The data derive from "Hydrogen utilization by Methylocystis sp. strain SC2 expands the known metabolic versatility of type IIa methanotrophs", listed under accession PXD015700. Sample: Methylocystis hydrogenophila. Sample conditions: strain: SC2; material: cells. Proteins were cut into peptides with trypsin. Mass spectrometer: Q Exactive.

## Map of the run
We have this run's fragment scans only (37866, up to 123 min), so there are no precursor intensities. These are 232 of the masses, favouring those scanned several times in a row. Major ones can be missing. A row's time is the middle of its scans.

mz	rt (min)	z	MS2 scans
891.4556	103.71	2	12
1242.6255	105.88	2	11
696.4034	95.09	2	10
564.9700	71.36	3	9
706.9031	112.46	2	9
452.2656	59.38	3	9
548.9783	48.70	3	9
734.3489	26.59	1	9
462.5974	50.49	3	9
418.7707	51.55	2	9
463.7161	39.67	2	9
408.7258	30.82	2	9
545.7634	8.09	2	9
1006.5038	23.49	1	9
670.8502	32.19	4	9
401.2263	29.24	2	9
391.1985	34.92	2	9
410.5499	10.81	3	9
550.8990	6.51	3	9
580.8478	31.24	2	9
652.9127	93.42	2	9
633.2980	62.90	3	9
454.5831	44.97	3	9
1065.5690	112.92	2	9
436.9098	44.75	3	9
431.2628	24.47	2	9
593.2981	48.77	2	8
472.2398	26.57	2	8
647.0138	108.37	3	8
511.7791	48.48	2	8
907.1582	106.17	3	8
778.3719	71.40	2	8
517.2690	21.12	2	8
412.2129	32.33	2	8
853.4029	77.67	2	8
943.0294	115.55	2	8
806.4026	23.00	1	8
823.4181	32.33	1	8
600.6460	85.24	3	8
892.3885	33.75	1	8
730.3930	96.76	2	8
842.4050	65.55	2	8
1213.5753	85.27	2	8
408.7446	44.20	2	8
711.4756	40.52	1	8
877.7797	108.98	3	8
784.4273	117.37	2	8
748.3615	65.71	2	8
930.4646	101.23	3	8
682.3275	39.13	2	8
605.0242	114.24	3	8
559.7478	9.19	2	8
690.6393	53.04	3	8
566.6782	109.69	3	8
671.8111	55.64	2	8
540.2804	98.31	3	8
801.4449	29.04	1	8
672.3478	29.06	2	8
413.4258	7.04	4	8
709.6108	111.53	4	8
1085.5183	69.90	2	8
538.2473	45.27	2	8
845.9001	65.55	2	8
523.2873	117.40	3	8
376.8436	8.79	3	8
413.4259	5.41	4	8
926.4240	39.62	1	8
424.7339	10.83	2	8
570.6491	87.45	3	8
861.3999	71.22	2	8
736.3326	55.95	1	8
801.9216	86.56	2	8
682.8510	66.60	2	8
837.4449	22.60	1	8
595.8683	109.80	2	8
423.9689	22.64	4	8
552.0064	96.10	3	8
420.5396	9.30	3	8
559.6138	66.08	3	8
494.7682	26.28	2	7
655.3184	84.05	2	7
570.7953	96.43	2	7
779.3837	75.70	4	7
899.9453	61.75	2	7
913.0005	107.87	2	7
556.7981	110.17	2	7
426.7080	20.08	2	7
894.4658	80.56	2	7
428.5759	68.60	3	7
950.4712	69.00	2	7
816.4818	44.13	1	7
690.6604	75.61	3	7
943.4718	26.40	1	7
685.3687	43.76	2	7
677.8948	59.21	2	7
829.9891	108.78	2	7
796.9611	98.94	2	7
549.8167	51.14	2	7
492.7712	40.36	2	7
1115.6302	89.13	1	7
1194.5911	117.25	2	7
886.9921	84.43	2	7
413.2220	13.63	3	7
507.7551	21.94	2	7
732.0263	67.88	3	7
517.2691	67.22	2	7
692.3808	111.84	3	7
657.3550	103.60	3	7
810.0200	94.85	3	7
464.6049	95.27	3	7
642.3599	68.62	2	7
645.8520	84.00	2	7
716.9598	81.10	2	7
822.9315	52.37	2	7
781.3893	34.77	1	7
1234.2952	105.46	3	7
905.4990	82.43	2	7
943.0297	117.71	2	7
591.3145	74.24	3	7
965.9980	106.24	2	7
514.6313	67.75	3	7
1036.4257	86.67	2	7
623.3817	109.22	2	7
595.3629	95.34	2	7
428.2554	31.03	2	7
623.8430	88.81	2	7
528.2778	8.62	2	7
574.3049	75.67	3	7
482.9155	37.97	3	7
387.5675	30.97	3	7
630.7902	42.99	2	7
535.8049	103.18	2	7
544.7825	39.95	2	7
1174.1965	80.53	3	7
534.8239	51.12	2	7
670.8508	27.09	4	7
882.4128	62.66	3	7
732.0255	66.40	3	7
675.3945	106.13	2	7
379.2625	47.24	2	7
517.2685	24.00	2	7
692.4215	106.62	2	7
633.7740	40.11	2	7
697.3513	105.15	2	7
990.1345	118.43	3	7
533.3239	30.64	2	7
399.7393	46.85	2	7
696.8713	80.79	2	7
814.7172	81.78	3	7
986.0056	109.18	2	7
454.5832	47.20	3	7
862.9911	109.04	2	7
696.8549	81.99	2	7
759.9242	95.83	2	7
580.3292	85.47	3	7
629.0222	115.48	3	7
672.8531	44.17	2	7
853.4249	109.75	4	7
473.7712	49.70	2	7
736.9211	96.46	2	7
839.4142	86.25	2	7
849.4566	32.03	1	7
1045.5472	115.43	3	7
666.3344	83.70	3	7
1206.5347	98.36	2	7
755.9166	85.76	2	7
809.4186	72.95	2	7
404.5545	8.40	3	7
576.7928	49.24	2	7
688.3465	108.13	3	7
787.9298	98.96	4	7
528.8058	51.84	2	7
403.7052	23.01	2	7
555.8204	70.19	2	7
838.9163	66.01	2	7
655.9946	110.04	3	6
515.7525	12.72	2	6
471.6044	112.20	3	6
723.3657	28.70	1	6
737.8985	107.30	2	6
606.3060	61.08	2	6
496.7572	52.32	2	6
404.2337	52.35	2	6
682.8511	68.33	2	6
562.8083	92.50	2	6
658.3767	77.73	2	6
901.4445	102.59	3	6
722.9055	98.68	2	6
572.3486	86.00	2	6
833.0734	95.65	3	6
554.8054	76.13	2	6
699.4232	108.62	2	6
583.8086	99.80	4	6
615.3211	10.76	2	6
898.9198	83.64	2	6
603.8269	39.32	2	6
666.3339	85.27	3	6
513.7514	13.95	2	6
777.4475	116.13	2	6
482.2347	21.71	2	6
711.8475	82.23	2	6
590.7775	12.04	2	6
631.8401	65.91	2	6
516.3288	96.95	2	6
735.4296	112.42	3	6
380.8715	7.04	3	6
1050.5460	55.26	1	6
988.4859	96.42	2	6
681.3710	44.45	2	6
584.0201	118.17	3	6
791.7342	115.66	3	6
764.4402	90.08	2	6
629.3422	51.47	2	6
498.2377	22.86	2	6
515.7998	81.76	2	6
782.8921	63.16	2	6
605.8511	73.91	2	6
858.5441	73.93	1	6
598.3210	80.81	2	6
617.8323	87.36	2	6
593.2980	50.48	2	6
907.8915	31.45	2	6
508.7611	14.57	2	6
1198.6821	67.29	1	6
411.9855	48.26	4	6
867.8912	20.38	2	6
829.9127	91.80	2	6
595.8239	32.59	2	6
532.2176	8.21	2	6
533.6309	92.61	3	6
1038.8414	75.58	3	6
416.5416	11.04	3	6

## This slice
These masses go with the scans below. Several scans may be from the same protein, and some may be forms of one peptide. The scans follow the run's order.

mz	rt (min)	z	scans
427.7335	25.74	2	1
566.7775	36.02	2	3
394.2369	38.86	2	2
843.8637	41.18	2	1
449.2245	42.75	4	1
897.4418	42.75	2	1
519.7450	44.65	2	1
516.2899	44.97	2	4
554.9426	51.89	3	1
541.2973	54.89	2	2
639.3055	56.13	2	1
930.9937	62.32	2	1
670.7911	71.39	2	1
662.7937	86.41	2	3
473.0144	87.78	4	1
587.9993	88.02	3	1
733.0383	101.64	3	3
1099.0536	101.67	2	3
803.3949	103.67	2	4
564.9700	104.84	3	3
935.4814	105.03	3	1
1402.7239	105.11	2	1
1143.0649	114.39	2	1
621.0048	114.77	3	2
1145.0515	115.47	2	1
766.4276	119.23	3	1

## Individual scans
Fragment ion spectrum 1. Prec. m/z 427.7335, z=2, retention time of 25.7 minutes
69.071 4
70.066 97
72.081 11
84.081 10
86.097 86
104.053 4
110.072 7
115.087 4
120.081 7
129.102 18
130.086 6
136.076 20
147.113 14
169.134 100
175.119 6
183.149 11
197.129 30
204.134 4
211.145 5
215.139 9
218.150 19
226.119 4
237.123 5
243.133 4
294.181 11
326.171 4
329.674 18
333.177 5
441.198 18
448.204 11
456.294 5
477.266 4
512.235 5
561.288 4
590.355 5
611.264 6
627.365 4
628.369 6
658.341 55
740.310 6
Matches: unknown

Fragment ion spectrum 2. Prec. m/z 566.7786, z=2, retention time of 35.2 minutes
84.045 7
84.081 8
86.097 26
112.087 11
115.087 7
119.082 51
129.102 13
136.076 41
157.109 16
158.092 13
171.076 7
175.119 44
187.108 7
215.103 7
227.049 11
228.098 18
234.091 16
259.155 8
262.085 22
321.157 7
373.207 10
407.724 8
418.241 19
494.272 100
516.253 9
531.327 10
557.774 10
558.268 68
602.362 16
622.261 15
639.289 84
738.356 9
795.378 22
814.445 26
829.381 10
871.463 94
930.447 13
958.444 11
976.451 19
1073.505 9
Matches:
1. RFYGDVGYR	99%
Protein: TonB-dependent receptor (EHO51_09020, A0A3G8M4G4, Methylocystis rosea)
Peaks accounted for:
494.272,y4
639.289,b5
558.268,parent-17^2
175.119,y1
136.076,immonium Y
795.378,b7
976.451,y8
157.109,y1-18
622.261,b5-17
158.092,y1-17
930.447,a8
958.444,b8
112.087,immonium R-17
829.381,y7
557.774,parent-18^2
738.356,b6
215.103,int. DV
187.108,int. DV-28
321.157,y2-17

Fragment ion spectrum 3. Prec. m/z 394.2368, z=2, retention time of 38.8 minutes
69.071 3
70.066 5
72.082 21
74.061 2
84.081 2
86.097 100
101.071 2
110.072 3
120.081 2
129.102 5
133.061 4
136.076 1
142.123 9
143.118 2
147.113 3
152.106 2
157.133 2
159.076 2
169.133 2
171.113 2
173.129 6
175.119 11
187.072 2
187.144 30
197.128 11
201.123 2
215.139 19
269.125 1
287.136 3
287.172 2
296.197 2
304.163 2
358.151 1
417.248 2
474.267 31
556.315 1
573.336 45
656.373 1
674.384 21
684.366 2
Matches:
1. ITVGIER	99%
Protein: Aspartyl/glutamyl-tRNA(Asn/Gln) amidotransferase subunit B (gatB, A0A3G8M496, Methylocystis rosea)
Peaks accounted for:
86.097,immonium L/I
573.336,y5
474.267,y4
187.144,a2
674.384,y6
72.082,immonium V
215.139,b2
197.128,b2-18
175.119,y1
173.129,int. TV-28
287.136,y2-17
417.248,y3
296.197,b3-18
201.123,int. TV
304.163,y2
287.172,y5^2
74.061,immonium T
143.118,int. GI-28
171.113,int. GI
556.315,y5-17
656.373,y6-18

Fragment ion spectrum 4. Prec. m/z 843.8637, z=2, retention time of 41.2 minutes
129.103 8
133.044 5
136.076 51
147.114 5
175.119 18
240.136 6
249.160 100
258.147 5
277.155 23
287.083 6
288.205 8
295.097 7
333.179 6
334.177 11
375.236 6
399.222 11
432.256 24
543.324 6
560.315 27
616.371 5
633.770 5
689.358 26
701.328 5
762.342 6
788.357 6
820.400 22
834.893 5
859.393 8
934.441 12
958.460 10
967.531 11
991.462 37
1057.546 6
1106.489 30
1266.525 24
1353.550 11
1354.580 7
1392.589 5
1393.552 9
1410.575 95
Matches:
1. YIGSC(+57.02)DGNMEQGSLR	99%
Protein: Aspartyl/glutamyl-tRNA(Asn/Gln) amidotransferase subunit B (gatB, A0A3G8M496, Methylocystis rosea)
Peaks accounted for:
249.160,a2
1410.575,y13
136.076,immonium Y
991.462,y9
1106.489,y10
560.315,y5
689.358,y6
1266.525,y11
432.256,y4
277.155,b2
820.400,y7
175.119,y1
934.441,y8
334.177,b3
1353.550,y12
1393.552,y13-17
288.205,y2
762.342,y14^2
375.236,y3
240.136,int. IGS-18
633.770,y11^2
133.044,immonium C(cam)
258.147,int. IGS

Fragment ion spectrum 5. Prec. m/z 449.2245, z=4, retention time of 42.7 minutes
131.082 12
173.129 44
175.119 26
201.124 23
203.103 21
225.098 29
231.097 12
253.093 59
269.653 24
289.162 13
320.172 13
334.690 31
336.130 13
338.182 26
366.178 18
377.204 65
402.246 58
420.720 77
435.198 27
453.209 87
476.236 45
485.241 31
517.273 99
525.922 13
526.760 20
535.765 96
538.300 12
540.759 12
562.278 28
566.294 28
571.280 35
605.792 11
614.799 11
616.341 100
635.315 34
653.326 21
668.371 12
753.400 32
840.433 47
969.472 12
Matches:
1. SLHDLSATESHVDLNR	99%
Protein: Aspartyl/glutamyl-tRNA(Asn/Gln) amidotransferase subunit B (gatB, A0A3G8M496, Methylocystis rosea)
Peaks accounted for:
616.341,y5
517.273,y4
535.765,y9^2
453.209,b4
420.720,y7^2
377.204,y6^2
253.093,int. HD
402.246,y3
840.433,y7
476.236,y8-18^2
173.129,a2
571.280,y10^2
635.315,b6-18
753.400,y6
485.241,y8^2
225.098,int. SH
566.294,b5
562.278,y10-18^2
435.198,b4-18
175.119,y1
338.182,b3
201.124,b2
653.326,b6
203.103,int. TE-28
526.760,y9-18^2
366.178,int. LHD
320.172,b3-18
289.162,y2
969.472,y8
231.097,int. TE
538.300,a5
614.799,y11^2
605.792,y11-18^2

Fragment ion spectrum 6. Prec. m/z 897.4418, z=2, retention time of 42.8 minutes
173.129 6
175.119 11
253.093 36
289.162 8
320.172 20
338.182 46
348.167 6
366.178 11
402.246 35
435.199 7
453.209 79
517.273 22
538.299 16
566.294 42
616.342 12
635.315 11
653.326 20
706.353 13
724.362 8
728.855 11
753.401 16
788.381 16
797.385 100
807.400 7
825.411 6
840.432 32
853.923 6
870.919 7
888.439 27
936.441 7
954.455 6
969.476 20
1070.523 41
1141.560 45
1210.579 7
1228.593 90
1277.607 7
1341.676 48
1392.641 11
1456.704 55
The same neutral mass as scan 5, in a different charge state and at about the same time. Recurring here: that scan's y1, y2, y3, y4, y5, y6, y7 and y8.
Matches:
1. SLHDLSATESHVDLNR	99%
Protein: Aspartyl/glutamyl-tRNA(Asn/Gln) amidotransferase subunit B (gatB, A0A3G8M496, Methylocystis rosea)
Peaks accounted for:
797.385,y14^2
1228.593,y11
453.209,b4
1456.704,y13
1341.676,y12
338.182,b3
1141.560,y10
566.294,b5
1070.523,y9
253.093,int. HD
402.246,y3
840.432,y7
888.439,parent-18^2
517.273,y4
969.476,y8
320.172,b3-18
653.326,b6
788.381,y14-18^2
753.401,y6
538.299,a5
706.353,b7-18
616.342,y5
728.855,y13^2
175.119,y1
366.178,int. LHD
635.315,b6-18
1392.641,b13
289.162,y2
724.362,b7
1210.579,y11-18
435.199,b4-18
1277.607,b12
936.441,b9-18
807.400,b8-18
853.923,y15^2
825.411,b8
954.455,b9
173.129,a2

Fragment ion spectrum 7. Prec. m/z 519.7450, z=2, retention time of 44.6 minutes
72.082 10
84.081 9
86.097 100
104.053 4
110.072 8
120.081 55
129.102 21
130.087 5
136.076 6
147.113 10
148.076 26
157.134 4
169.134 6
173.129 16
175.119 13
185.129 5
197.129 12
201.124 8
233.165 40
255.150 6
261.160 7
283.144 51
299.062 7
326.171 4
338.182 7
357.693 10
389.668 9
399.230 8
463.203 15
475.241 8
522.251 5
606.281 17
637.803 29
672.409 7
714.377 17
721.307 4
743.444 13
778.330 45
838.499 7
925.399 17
Matches:
1. LFGDMHYR	99%
Protein: TonB-dependent receptor (EHO51_09020, A0A3G8M4G4, Methylocystis rosea)
Peaks accounted for:
86.097,immonium L/I
120.081,immonium F
778.330,y6
233.165,a2
606.281,y4
925.399,y7
463.203,y7^2
175.119,y1
389.668,y6^2
110.072,immonium H
475.241,y3
261.160,b2
338.182,y2
136.076,immonium Y
721.307,y5
104.053,immonium M

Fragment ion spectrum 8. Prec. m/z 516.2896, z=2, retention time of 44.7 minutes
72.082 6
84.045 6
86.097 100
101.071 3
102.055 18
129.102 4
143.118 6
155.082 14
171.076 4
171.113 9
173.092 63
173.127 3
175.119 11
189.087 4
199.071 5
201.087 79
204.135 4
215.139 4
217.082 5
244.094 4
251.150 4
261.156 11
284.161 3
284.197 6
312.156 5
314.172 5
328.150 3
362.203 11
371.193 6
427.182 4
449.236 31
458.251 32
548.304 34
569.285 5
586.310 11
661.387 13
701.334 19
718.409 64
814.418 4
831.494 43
Matches: none found

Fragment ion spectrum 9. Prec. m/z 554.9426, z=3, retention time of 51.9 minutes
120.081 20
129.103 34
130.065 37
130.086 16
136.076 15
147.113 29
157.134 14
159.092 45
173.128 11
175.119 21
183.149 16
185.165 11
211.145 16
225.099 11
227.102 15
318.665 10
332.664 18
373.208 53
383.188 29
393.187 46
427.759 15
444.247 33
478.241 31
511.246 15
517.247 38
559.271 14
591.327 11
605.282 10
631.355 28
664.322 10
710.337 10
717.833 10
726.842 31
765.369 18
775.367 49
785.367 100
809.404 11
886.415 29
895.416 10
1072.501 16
Matches:
1. LPGVSHWTPEDAPEK	99%
Protein: Alpha/beta hydrolase (F7D13_14885, A0ABX6ELH1, Methylocystis rosea)
Peaks accounted for:
785.367,y7
373.208,y3
775.367,y14^2
393.187,y7^2
159.092,immonium W
517.247,y14^3
129.103,y1-18
444.247,y4
478.241,int. PGVSH
726.842,y13^2
147.113,y1
886.415,y8
183.149,a2
1072.501,y9
130.086,y1-17
211.145,b2
227.102,int. PE
559.271,y5
591.327,b6
225.099,int. SH
664.322,int. PGVSHW
717.833,y13-18^2
605.282,y10^2

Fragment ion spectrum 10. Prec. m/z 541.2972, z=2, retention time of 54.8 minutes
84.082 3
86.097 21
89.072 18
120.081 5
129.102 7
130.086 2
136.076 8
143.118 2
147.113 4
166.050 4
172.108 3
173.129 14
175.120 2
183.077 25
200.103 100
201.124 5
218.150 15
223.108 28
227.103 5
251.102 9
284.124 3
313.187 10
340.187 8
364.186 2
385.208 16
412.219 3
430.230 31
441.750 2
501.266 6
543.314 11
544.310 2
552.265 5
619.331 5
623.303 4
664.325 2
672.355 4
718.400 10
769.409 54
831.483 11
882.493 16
Matches:
1. AQLPELPDAK	99%
Protein: Aspartyl/glutamyl-tRNA(Asn/Gln) amidotransferase subunit B (gatB, A0A3G8M496, Methylocystis rosea)
Peaks accounted for:
200.103,b2
769.409,y7
430.230,y4
183.077,b2-17
86.097,immonium L/I
882.493,y8
385.208,y7^2
218.150,y2
543.314,y5
313.187,b3
340.187,int. LPE
129.102,y1-18
201.124,y2-17
227.103,int. PE
552.265,int. PELPD
147.113,y1
623.303,int. PELPDA
672.355,y6
172.108,a2
84.082,immonium K-17
284.124,int. PDA
412.219,y4-18
441.750,y8^2
130.086,y1-17

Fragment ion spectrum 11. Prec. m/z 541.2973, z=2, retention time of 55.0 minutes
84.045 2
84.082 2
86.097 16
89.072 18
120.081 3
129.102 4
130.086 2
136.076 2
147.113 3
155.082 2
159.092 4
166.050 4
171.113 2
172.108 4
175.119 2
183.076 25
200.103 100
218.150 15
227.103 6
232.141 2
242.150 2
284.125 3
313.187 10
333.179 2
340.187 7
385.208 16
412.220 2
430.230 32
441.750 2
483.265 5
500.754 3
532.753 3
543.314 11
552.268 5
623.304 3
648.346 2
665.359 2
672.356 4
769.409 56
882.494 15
The same precursor as scan 10 and at about the same time. Shared peaks include that scan's y2, y4, y5, y6, y7, y7^2, y8 and y8^2.
Matches:
1. AQLPELPDAK	99%
Protein: Aspartyl/glutamyl-tRNA(Asn/Gln) amidotransferase subunit B (gatB, A0A3G8M496, Methylocystis rosea)
Peaks accounted for:
200.103,b2
769.409,y7
430.230,y4
183.076,b2-17
385.208,y7^2
86.097,immonium L/I
882.494,y8
218.150,y2
543.314,y5
313.187,b3
340.187,int. LPE
227.103,int. PE
552.268,int. PELPD
129.102,y1-18
172.108,a2
672.356,y6
147.113,y1
623.304,int. PELPDA
284.125,int. PDA
84.082,immonium K-17
441.750,y8^2
412.220,y4-18
130.086,y1-17
84.045,immonium E-18
333.179,y3
242.150,int. QL

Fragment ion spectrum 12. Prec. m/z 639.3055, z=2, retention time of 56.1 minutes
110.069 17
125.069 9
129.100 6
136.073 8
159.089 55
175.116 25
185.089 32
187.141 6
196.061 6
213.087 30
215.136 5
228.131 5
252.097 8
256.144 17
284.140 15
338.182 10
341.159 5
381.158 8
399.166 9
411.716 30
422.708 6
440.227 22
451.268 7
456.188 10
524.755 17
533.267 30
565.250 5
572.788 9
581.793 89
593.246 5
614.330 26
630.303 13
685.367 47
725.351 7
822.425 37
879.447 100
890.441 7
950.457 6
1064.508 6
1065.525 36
Matches:
1. DPWGHAYLYR	99%
Protein: Type II secretion system core protein G (LMG27198_31880, A0A9W6GW59, Methylocystis echinoides)
Peaks accounted for:
879.447,y7
581.793,y9^2
159.089,immonium W
685.367,y5
822.425,y6
1065.525,y8
185.089,a2
533.267,y8^2
213.087,b2
411.716,y6^2
614.330,y4
175.116,y1
440.227,y7^2
256.144,int. PW-28
110.069,immonium H
524.755,y8-17^2
284.140,int. PW
630.303,parent-18^2
456.188,b4
338.182,y2
399.166,b3
136.073,immonium Y
381.158,b3-18
451.268,y3
593.246,b5
341.159,int. PWG
565.250,a5

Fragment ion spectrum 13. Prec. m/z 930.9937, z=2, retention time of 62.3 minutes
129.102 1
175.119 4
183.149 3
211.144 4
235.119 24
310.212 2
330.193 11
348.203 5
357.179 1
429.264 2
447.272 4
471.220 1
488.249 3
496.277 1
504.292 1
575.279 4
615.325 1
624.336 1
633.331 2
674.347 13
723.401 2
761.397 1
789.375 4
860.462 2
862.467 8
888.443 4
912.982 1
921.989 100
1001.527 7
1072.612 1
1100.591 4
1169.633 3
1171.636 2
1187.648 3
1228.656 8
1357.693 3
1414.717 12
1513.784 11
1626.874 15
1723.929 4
Matches:
1. HPIVGEGAVIVDVSPSER	99%
Protein: Aspartyl/glutamyl-tRNA(Asn/Gln) amidotransferase subunit B (gatB, A0A3G8M496, Methylocystis rosea)
Peaks accounted for:
921.989,parent-18^2
235.119,b2
1626.874,y16
674.347,y6
1414.717,y14
1513.784,y15
330.193,b3-18
862.467,y17^2
1228.656,y12
1001.527,y9
348.203,b3
888.443,y8
1723.929,y17
211.144,int. PI
789.375,y7
575.279,y5
447.272,b4
1100.591,y10
175.119,y1
183.149,int. PI-28
1169.633,b12-18
488.249,y4
1187.648,b12
1357.693,y13
310.212,int. PIV
1171.636,y11
429.264,b4-18
860.462,b9
633.331,b6
615.325,b6-18
471.220,y4-17
496.277,int. PIVGE
1072.612,b11
504.292,b5
761.397,b8
357.179,int. EGAV

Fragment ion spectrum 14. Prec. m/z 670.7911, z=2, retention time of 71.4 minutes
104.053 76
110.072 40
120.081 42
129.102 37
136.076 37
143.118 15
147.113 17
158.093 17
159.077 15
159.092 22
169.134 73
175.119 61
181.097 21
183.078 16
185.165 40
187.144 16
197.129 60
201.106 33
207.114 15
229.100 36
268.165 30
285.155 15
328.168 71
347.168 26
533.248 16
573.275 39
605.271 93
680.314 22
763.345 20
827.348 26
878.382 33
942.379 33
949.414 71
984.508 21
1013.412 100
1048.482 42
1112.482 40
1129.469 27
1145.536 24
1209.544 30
Matches:
1. MPVADM(+15.99)FWGDR	99%
Protein: VOC family protein (F7D13_05310, A0ABX6EHR6, Methylocystis rosea)
Peaks accounted for:
1013.412,y8
605.271,y10^2
104.053,immonium M
169.134,int. PV-28
949.414,y8-64
328.168,b3
175.119,y1
197.129,int. PV
120.081,immonium F
1048.482,y9-64
1112.482,y9
573.275,y10-64^2
229.100,b2
942.379,y7
201.106,a2
878.382,y7-64
1209.544,y10
268.165,int. PVA
827.348,y6
347.168,y3
1145.536,y10-64
680.314,y5
159.092,immonium W
158.093,y1-17
533.248,y4

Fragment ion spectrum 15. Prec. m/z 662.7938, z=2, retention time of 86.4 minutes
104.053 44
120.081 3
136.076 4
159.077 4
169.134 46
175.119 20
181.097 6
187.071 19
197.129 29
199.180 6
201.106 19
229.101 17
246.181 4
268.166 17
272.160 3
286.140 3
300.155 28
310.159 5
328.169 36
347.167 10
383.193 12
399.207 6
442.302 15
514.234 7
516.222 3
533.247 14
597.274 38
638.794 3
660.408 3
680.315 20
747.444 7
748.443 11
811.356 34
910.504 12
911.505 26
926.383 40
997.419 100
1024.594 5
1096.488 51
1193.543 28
Relative to scan 14, this peptide measures about 15.99 Da lighter. Shared peaks include that scan's b2, b3, y1, y3, y4 and y5. Moved by the same mass: that scan's y6 to 811.356, y7 to 926.383, y8 to 997.419, y9 to 1096.488, y10 to 1193.543.
Matches:
1. MPVADMFWGDR	99%
Protein: VOC family protein (F7D13_05310, A0ABX6EHR6, Methylocystis rosea)
Peaks accounted for:
997.419,y8
1096.488,y9
169.134,int. PV-28
104.053,immonium M
926.383,y7
597.274,y10^2
328.169,b3
811.356,y6
197.129,int. PV
1193.543,y10
175.119,y1
680.315,y5
187.071,int. AD
201.106,a2
229.101,b2
268.166,int. PVA
533.247,y4
383.193,int. PVAD
347.167,y3
514.234,b5
399.207,b4
310.159,b3-18
159.077,int. AD-28
516.222,y4-17
120.081,immonium F
286.140,int. VAD

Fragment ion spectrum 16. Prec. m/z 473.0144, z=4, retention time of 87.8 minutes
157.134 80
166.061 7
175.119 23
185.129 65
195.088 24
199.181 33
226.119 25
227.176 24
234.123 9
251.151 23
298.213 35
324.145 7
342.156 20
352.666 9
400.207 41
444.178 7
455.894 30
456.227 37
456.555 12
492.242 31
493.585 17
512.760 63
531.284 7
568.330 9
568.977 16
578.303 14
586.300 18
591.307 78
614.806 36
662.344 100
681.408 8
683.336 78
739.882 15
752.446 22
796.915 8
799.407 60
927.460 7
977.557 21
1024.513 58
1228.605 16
Matches:
1. LALLLHGFPQHAVMWR	99%
Protein: Alpha/beta hydrolase (F7D13_14885, A0ABX6ELH1, Methylocystis rosea)
Peaks accounted for:
662.344,y5
157.134,a2
683.336,y11^2
591.307,y4
185.129,b2
512.760,y8^2
799.407,y6
1024.513,y8
400.207,y6^2
456.227,y11^3 M+1
614.806,y10^2
298.213,b3
199.181,int. LL-28
492.242,y3
455.894,y11^3
226.119,int. PQ
227.176,int. LL
195.088,int. HG
175.119,y1
251.151,int. LH
342.156,int. HGF
586.300,y9^2
493.585,y12^3
568.977,y14^3
1228.605,y10
739.882,y12^2
531.284,y13^3
927.460,y7

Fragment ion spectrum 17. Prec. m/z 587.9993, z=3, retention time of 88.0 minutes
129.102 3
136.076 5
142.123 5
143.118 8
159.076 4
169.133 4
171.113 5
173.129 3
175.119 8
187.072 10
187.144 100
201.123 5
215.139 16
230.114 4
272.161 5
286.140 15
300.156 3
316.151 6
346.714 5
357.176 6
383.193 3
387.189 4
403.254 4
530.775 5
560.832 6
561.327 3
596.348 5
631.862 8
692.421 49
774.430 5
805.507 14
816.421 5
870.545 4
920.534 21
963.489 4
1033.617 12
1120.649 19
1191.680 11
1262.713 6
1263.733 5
Matches:
1. TIGEVAASLDLPAHVLR	99%
Protein: MerR family transcriptional regulator (F7D13_15090, A0ABX6EKD1, Methylocystis rosea)
Peaks accounted for:
187.144,a2
692.421,y6
920.534,y8
1120.649,y10
215.139,b2
286.140,int. GEV
805.507,y7
1033.617,y9
1191.680,y11
187.072,int. GE
143.118,int. IG-28
175.119,y1
631.862,y12^2
560.832,y10^2
357.176,int. GEVA
1262.713,y12
316.151,int. SLD
272.161,b3
596.348,y11^2
171.113,int. IG
774.430,y15^2
346.714,y6^2
201.123,int. SL
387.189,int. ASLD
230.114,int. AAS
159.076,int. AS
403.254,y7^2
300.156,int. IGE
383.193,b4-18
173.129,int. SL-28

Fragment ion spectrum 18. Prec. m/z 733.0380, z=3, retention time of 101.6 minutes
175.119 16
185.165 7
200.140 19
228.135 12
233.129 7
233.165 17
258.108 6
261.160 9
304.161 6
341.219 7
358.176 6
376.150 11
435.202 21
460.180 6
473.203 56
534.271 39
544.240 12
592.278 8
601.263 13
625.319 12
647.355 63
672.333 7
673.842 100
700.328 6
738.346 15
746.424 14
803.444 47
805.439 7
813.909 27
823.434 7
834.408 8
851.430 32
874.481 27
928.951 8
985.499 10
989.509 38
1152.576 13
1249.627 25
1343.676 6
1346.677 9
Matches:
1. FIEQYGLPPYDAGVLVMER	99%
Protein: Aspartyl/glutamyl-tRNA(Asn/Gln) amidotransferase subunit B (gatB, A0A3G8M496, Methylocystis rosea)
Peaks accounted for:
673.842,y12^2
647.355,y5
473.203,int. PPYD
803.444,y7
534.271,y4
989.509,y9
851.430,b7
874.481,y8
1249.627,y11
435.202,y3
233.165,a2
175.119,y1
738.346,b6
746.424,y6
1152.576,y10
601.263,int. PPYDAG
625.319,y11^2
228.135,int. AGV
544.240,int. PPYDA
376.150,int. PYD
261.160,b2
1346.677,y12
834.408,b7-17
341.219,int. AGVL
823.434,a7
304.161,y2
258.108,int. EQ
358.176,int. PPY

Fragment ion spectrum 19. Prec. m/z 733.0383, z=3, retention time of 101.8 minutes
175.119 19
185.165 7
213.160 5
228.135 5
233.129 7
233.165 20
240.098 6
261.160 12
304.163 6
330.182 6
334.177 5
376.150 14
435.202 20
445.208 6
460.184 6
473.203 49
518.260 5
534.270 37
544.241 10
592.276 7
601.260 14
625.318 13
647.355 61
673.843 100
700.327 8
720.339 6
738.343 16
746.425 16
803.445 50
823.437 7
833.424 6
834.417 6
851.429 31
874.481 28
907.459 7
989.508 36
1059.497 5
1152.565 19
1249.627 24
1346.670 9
Same precursor as scan 18 and at about the same time. The peaks in common include scan 18's y7, y8, y9, y10, y11, y11^2, y12 and y12^2.
Matches:
1. FIEQYGLPPYDAGVLVMER	99%
Protein: Aspartyl/glutamyl-tRNA(Asn/Gln) amidotransferase subunit B (gatB, A0A3G8M496, Methylocystis rosea)
Peaks accounted for:
673.843,y12^2
647.355,y5
803.445,y7
473.203,int. PPYD
534.270,y4
989.508,y9
851.429,b7
874.481,y8
1249.627,y11
233.165,a2
435.202,y3
175.119,y1
1152.565,y10
738.343,b6
746.425,y6
601.260,int. PPYDAG
376.150,int. PYD
625.318,y11^2
261.160,b2
544.241,int. PPYDA
1346.670,y12
185.165,int. VL-28
823.437,a7
720.339,b6-18
833.424,b7-18
304.163,y2
213.160,int. VL
228.135,int. AGV
334.177,int. YGL
518.260,b4

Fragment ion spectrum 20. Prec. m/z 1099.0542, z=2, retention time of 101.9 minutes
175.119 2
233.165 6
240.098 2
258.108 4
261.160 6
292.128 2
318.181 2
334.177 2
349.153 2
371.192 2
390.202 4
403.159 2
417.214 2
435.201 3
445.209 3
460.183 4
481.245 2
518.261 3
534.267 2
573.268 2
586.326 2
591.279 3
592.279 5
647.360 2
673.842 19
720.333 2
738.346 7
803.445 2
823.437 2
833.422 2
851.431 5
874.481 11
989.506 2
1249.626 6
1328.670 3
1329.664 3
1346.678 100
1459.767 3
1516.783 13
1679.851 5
The same neutral mass as scan 19, in a different charge state and at about the same time. Recurring here: scan 19's y4, y5, y7, y8, y9, y11, y12 and y12^2.
Matches:
1. FIEQYGLPPYDAGVLVMER	99%
Protein: Aspartyl/glutamyl-tRNA(Asn/Gln) amidotransferase subunit B (gatB, A0A3G8M496, Methylocystis rosea)
Peaks accounted for:
1346.678,y12
673.842,y12^2
1516.783,y14
874.481,y8
738.346,b6
233.165,a2
261.160,b2
1249.626,y11
851.431,b7
1679.851,y15
258.108,int. EQ
390.202,b3
518.261,b4
1329.664,y12-18 M+1
1459.767,y13
1328.670,y12-18
435.201,y3
371.192,int. IEQ
823.437,a7
803.445,y7
647.360,y5
334.177,int. YGL
833.422,b7-18
534.267,y4
989.506,y9
240.098,int. EQ-18
720.333,b6-18
175.119,y1
292.128,int. QY
349.153,int. QYG

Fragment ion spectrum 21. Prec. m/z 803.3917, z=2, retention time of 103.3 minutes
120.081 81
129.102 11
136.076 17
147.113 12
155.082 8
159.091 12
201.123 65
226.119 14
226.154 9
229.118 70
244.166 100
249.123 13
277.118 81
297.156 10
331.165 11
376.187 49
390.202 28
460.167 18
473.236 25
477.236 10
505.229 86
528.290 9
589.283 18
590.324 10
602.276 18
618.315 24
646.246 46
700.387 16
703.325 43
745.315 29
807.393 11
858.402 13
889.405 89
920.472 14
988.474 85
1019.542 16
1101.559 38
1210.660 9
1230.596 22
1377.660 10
Matches:
1. DLFEIVWTEGGDPK	99%
Protein: Aspartyl/glutamyl-tRNA(Asn/Gln) amidotransferase subunit B (gatB, A0A3G8M496, Methylocystis rosea)
Peaks accounted for:
244.166,y2
889.405,y8
505.229,b4
988.474,y9
120.081,immonium F
277.118,int. FE
229.118,b2
201.123,a2
376.187,b3
703.325,y7
1101.559,y10
390.202,int. LFE
473.236,y5
618.315,b5
1230.596,y11
602.276,y6
249.123,int. FE-28
147.113,y1
159.091,immonium W
129.102,y1-18
477.236,a4
1377.660,y12
226.154,y2-18

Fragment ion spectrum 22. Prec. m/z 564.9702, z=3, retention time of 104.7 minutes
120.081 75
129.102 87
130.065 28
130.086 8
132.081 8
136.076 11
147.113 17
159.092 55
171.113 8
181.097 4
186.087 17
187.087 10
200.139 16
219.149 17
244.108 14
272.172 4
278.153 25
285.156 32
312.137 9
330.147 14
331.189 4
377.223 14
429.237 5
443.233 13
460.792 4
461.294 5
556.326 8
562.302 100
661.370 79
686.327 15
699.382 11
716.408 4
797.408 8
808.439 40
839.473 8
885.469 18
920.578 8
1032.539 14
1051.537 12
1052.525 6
Matches:
1. AKPTMLGWFVGQVMK	99%
Protein: Aspartyl/glutamyl-tRNA(Asn/Gln) amidotransferase subunit B (gatB, A0A3G8M496, Methylocystis rosea)
Peaks accounted for:
562.302,y5
129.102,y1-18
661.370,y6
120.081,immonium F
159.092,immonium W
808.439,y7
285.156,int. VGQ
278.153,y2
885.469,b8
147.113,y1
186.087,int. GQ
200.139,b2
1032.539,b9
330.147,int. PTM
377.223,y3
244.108,int. GW
443.233,b8^2
1051.537,y9
699.382,b7
312.137,int. PTM-18
171.113,int. LG
130.086,y1-17
331.189,y6^2

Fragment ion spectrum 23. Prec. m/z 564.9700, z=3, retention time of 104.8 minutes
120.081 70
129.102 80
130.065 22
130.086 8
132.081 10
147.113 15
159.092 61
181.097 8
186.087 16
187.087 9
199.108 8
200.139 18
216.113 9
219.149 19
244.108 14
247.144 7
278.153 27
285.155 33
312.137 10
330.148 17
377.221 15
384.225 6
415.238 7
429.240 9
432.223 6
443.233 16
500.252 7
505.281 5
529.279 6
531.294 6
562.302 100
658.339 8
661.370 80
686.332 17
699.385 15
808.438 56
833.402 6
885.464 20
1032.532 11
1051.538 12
The same precursor as scan 22 and at about the same time. Shared peaks include that scan's b9, y1, y2, y3, y5, y6, y7 and y9.
Matches:
1. AKPTMLGWFVGQVMK	99%
Protein: Aspartyl/glutamyl-tRNA(Asn/Gln) amidotransferase subunit B (gatB, A0A3G8M496, Methylocystis rosea)
Peaks accounted for:
562.302,y5
661.370,y6
129.102,y1-18
120.081,immonium F
159.092,immonium W
808.438,y7
285.155,int. VGQ
278.153,y2
885.464,b8
219.149,int. FV-28
200.139,b2
330.148,int. PTM
686.332,int. PTMLGW
443.233,b8^2
186.087,int. GQ
377.221,y3
699.385,b7
147.113,y1
244.108,int. GW
1051.538,y9
1032.532,b9
312.137,int. PTM-18
216.113,int. GW-28
181.097,int. PT-18
199.108,int. PT
130.086,y1-17
247.144,int. FV
500.252,int. PTMLG
432.223,int. FVGQ
384.225,int. VGQV
529.279,b5
505.281,y4

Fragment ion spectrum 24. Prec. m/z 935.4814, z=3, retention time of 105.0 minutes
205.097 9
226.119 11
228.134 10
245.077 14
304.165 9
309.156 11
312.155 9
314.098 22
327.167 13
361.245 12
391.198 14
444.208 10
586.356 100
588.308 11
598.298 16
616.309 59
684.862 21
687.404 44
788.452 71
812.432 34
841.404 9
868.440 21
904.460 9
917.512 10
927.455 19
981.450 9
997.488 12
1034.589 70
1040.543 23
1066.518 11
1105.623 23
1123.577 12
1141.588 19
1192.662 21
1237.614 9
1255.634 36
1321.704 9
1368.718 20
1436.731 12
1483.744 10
Matches:
1. FGVSGPAPVDLTNLDESAVFTTPQTIK	99%
Protein: TonB-dependent receptor (EHO51_09020, A0A3G8M4G4, Methylocystis rosea)
Peaks accounted for:
586.356,y5
788.452,y7
1034.589,y9
616.309,b7
687.404,y6
1255.634,b13
812.432,b9
1040.543,b11
1105.623,y10
1192.662,y11
1368.718,b14
927.455,b10
1141.588,b12
598.298,b7-18
391.198,b4
245.077,int. DE
327.167,int. TPQ
361.245,y3
1436.731,y13
1123.577,b12-18
309.156,int. TPQ-18
226.119,int. PQ
1483.744,b15
917.512,y8-18
228.134,int. NL
444.208,int. DLTN
312.155,int. PVD
205.097,b2
1237.614,b13-18
1321.704,y12
304.165,b3

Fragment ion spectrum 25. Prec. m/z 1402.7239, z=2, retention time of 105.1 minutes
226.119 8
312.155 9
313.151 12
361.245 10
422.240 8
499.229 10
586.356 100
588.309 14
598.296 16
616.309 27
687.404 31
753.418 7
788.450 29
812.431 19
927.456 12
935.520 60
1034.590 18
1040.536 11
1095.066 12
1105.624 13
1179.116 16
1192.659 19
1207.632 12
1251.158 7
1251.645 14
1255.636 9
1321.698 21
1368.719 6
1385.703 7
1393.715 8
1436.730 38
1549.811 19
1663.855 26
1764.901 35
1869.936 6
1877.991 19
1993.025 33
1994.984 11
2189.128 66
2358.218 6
Same neutral mass as scan 24, at another charge and at about the same time. Recurring here: that scan's y5, y6, y7, y9, y10, y11, y12 and y13.
Matches:
1. FGVSGPAPVDLTNLDESAVFTTPQTIK	99%
Protein: TonB-dependent receptor (EHO51_09020, A0A3G8M4G4, Methylocystis rosea)
Peaks accounted for:
586.356,y5
2189.128,y20
935.520,y8
1436.730,y13
1764.901,y16
1993.025,y18
687.404,y6
788.450,y7
616.309,b7
1663.855,y15
1321.698,y12
1877.991,y17
1192.659,y11
1549.811,y14
812.431,b9
1034.590,y9
1179.116,y22^2
598.296,b7-18
1105.624,y10
313.151,int. SGPA
927.456,b10
1095.066,y20^2
1207.632,y23^2
1040.536,b11
361.245,y3
312.155,int. PVD
1255.636,b13
1393.715,parent-18^2
226.119,int. PQ
1368.719,b14
1869.936,b19

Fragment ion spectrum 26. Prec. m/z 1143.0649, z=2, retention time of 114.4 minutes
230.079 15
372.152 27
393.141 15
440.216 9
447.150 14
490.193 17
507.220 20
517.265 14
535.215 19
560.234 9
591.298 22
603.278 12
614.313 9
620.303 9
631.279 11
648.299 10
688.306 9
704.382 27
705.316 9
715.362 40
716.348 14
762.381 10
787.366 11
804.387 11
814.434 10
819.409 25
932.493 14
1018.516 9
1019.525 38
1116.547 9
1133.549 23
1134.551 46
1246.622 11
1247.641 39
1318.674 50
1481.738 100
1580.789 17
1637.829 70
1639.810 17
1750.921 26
Matches:
1. AANDYLGVYALDSLDLTDDLK	99%
Protein: TonB-dependent receptor (EHO51_09020, A0A3G8M4G4, Methylocystis rosea)
Peaks accounted for:
1481.738,y13
1637.829,y15
1318.674,y12
1134.551,y10
1247.641,y11
1019.525,y9
372.152,b4
704.382,y6
1750.921,y16
819.409,y7
591.298,y5
507.220,a5
535.215,b5
393.141,int. NDY
230.079,int. ND
932.493,y8
804.387,b8
787.366,b8-17
631.279,b6-17
648.299,b6
705.316,b7
620.303,a6
1116.547,y10-18

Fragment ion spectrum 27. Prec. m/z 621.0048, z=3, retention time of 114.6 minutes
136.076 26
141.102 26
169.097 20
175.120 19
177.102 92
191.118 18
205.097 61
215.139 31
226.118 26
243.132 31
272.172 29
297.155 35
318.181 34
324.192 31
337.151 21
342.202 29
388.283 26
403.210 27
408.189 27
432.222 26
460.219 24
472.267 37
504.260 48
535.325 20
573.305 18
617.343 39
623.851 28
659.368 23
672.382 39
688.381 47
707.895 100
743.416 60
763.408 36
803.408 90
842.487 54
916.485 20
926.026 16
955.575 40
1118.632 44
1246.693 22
Matches:
1. GFIEPAGAYLVAHALGFK	99%
Protein: 3-oxoacyl-ACP reductase (F7D13_12045, A0ABX6EIV4, Methylocystis rosea)
Peaks accounted for:
707.895,y14^2
177.102,a2
205.097,b2
743.416,y7
842.487,y8
1118.632,y10
955.575,y9
672.382,y6
763.408,y15-18^2
297.155,int. PAGA
318.181,b3
215.139,int. IE-28
243.132,int. IE
623.851,y12^2
136.076,immonium Y
226.118,int. PAG
141.102,int. PA-28
460.219,int. PAGAY
659.368,y13^2
1246.693,y12
535.325,y5
169.097,int. PA
573.305,int. PAGAYL

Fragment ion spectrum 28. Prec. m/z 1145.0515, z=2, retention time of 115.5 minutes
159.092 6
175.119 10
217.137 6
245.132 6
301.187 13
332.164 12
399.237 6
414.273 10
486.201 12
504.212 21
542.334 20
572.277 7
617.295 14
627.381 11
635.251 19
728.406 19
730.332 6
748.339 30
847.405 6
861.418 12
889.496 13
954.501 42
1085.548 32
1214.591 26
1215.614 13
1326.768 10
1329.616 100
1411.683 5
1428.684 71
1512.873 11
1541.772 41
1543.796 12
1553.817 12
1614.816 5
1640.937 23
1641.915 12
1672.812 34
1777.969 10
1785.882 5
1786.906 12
Matches: no confident match

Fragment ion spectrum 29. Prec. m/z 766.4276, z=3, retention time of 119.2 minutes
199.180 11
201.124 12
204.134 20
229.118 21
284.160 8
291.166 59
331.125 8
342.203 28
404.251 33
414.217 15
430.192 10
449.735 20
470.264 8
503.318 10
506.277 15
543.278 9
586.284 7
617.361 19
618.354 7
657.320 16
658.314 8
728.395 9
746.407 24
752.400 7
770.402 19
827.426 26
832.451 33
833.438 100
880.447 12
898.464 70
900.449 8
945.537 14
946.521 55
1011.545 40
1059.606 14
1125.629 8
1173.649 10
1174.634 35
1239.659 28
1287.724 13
Matches:
1. SP(+15.99)VSAQALGAIIDLISQNVISGK	40%
Protein: Aspartyl/glutamyl-tRNA(Asn/Gln) amidotransferase subunit B (gatB, A0A3G8M496, Methylocystis rosea), if the peptide is right
Peaks accounted for:
898.464,b10
291.166,y3
1011.545,b11
404.251,y4
832.451,y8
342.203,int. IID
1239.659,b13
827.426,b9
229.118,int. ID
204.134,y2
770.402,b8
617.361,y6
657.320,b7
945.537,y9
201.124,int. IS
880.447,b10-18
1173.649,y11
503.318,y5
728.395,y7-17
752.400,b8-18
586.284,b6

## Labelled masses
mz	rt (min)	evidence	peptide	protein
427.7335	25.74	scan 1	unknown	-
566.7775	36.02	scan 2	RFYGDVGYR	TonB-dependent receptor (A0A3G8M4G4)
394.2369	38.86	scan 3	ITVGIER	gatB
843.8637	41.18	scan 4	YIGSC(+57.02)DGNMEQGSLR	gatB
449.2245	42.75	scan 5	SLHDLSATESHVDLNR	gatB
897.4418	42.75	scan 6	SLHDLSATESHVDLNR	gatB
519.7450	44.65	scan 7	LFGDMHYR	TonB-dependent receptor (A0A3G8M4G4)
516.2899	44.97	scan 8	unknown	-
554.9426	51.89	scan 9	LPGVSHWTPEDAPEK	Alpha/beta hydrolase (A0ABX6ELH1)
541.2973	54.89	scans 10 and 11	AQLPELPDAK	gatB
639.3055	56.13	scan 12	DPWGHAYLYR	Type II secretion system core protein G (A0A9W6GW59)
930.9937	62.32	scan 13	HPIVGEGAVIVDVSPSER	gatB
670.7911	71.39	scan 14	MPVADM(+15.99)FWGDR	VOC family protein (A0ABX6EHR6)
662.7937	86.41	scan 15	MPVADMFWGDR	VOC family protein (A0ABX6EHR6)
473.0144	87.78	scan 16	LALLLHGFPQHAVMWR	Alpha/beta hydrolase (A0ABX6ELH1)
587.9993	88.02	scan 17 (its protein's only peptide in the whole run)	TIGEVAASLDLPAHVLR	MerR family transcriptional regulator (A0ABX6EKD1) (rests on one peptide)
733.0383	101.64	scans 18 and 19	FIEQYGLPPYDAGVLVMER	gatB
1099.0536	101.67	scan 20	FIEQYGLPPYDAGVLVMER	gatB
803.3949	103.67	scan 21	DLFEIVWTEGGDPK	gatB
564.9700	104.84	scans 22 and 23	AKPTMLGWFVGQVMK	gatB
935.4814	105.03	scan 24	FGVSGPAPVDLTNLDESAVFTTPQTIK	TonB-dependent receptor (A0A3G8M4G4)
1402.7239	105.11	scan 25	FGVSGPAPVDLTNLDESAVFTTPQTIK	TonB-dependent receptor (A0A3G8M4G4)
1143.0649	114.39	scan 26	AANDYLGVYALDSLDLTDDLK	TonB-dependent receptor (A0A3G8M4G4)
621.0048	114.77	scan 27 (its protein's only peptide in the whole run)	GFIEPAGAYLVAHALGFK	3-oxoacyl-ACP reductase (A0ABX6EIV4) (rests on one peptide)
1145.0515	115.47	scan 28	unknown	-
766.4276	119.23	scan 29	SP(+15.99)VSAQALGAIIDLISQNVISGK (only a guess)	gatB, if the peptide is right

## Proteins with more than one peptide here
- Scans 2, 7, 24, 25 and 26: 4 peptides of TonB-dependent receptor (EHO51_09020, A0A3G8M4G4, Methylocystis rosea). These scans cover residues 251-259, 276-302, 322-329 and 452-472 of its 799 residues.
- Scans 3, 4, 5, 6, 10, 11, 13, 18, 19, 20, 21, 22 and 23: 8 peptides of Aspartyl/glutamyl-tRNA(Asn/Gln) amidotransferase subunit B (gatB, A0A3G8M496, Methylocystis rosea). These scans cover residues 112-136, 146-161, 194-208, 307-316, 320-338, 404-417 and 454-468 of its 489 residues. Scan 29 may belong here too.
- Scans 9 and 16: 2 peptides of Alpha/beta hydrolase (F7D13_14885, A0ABX6ELH1, Methylocystis rosea). These scans cover residues 34-49 and 269-283 of its 292 residues.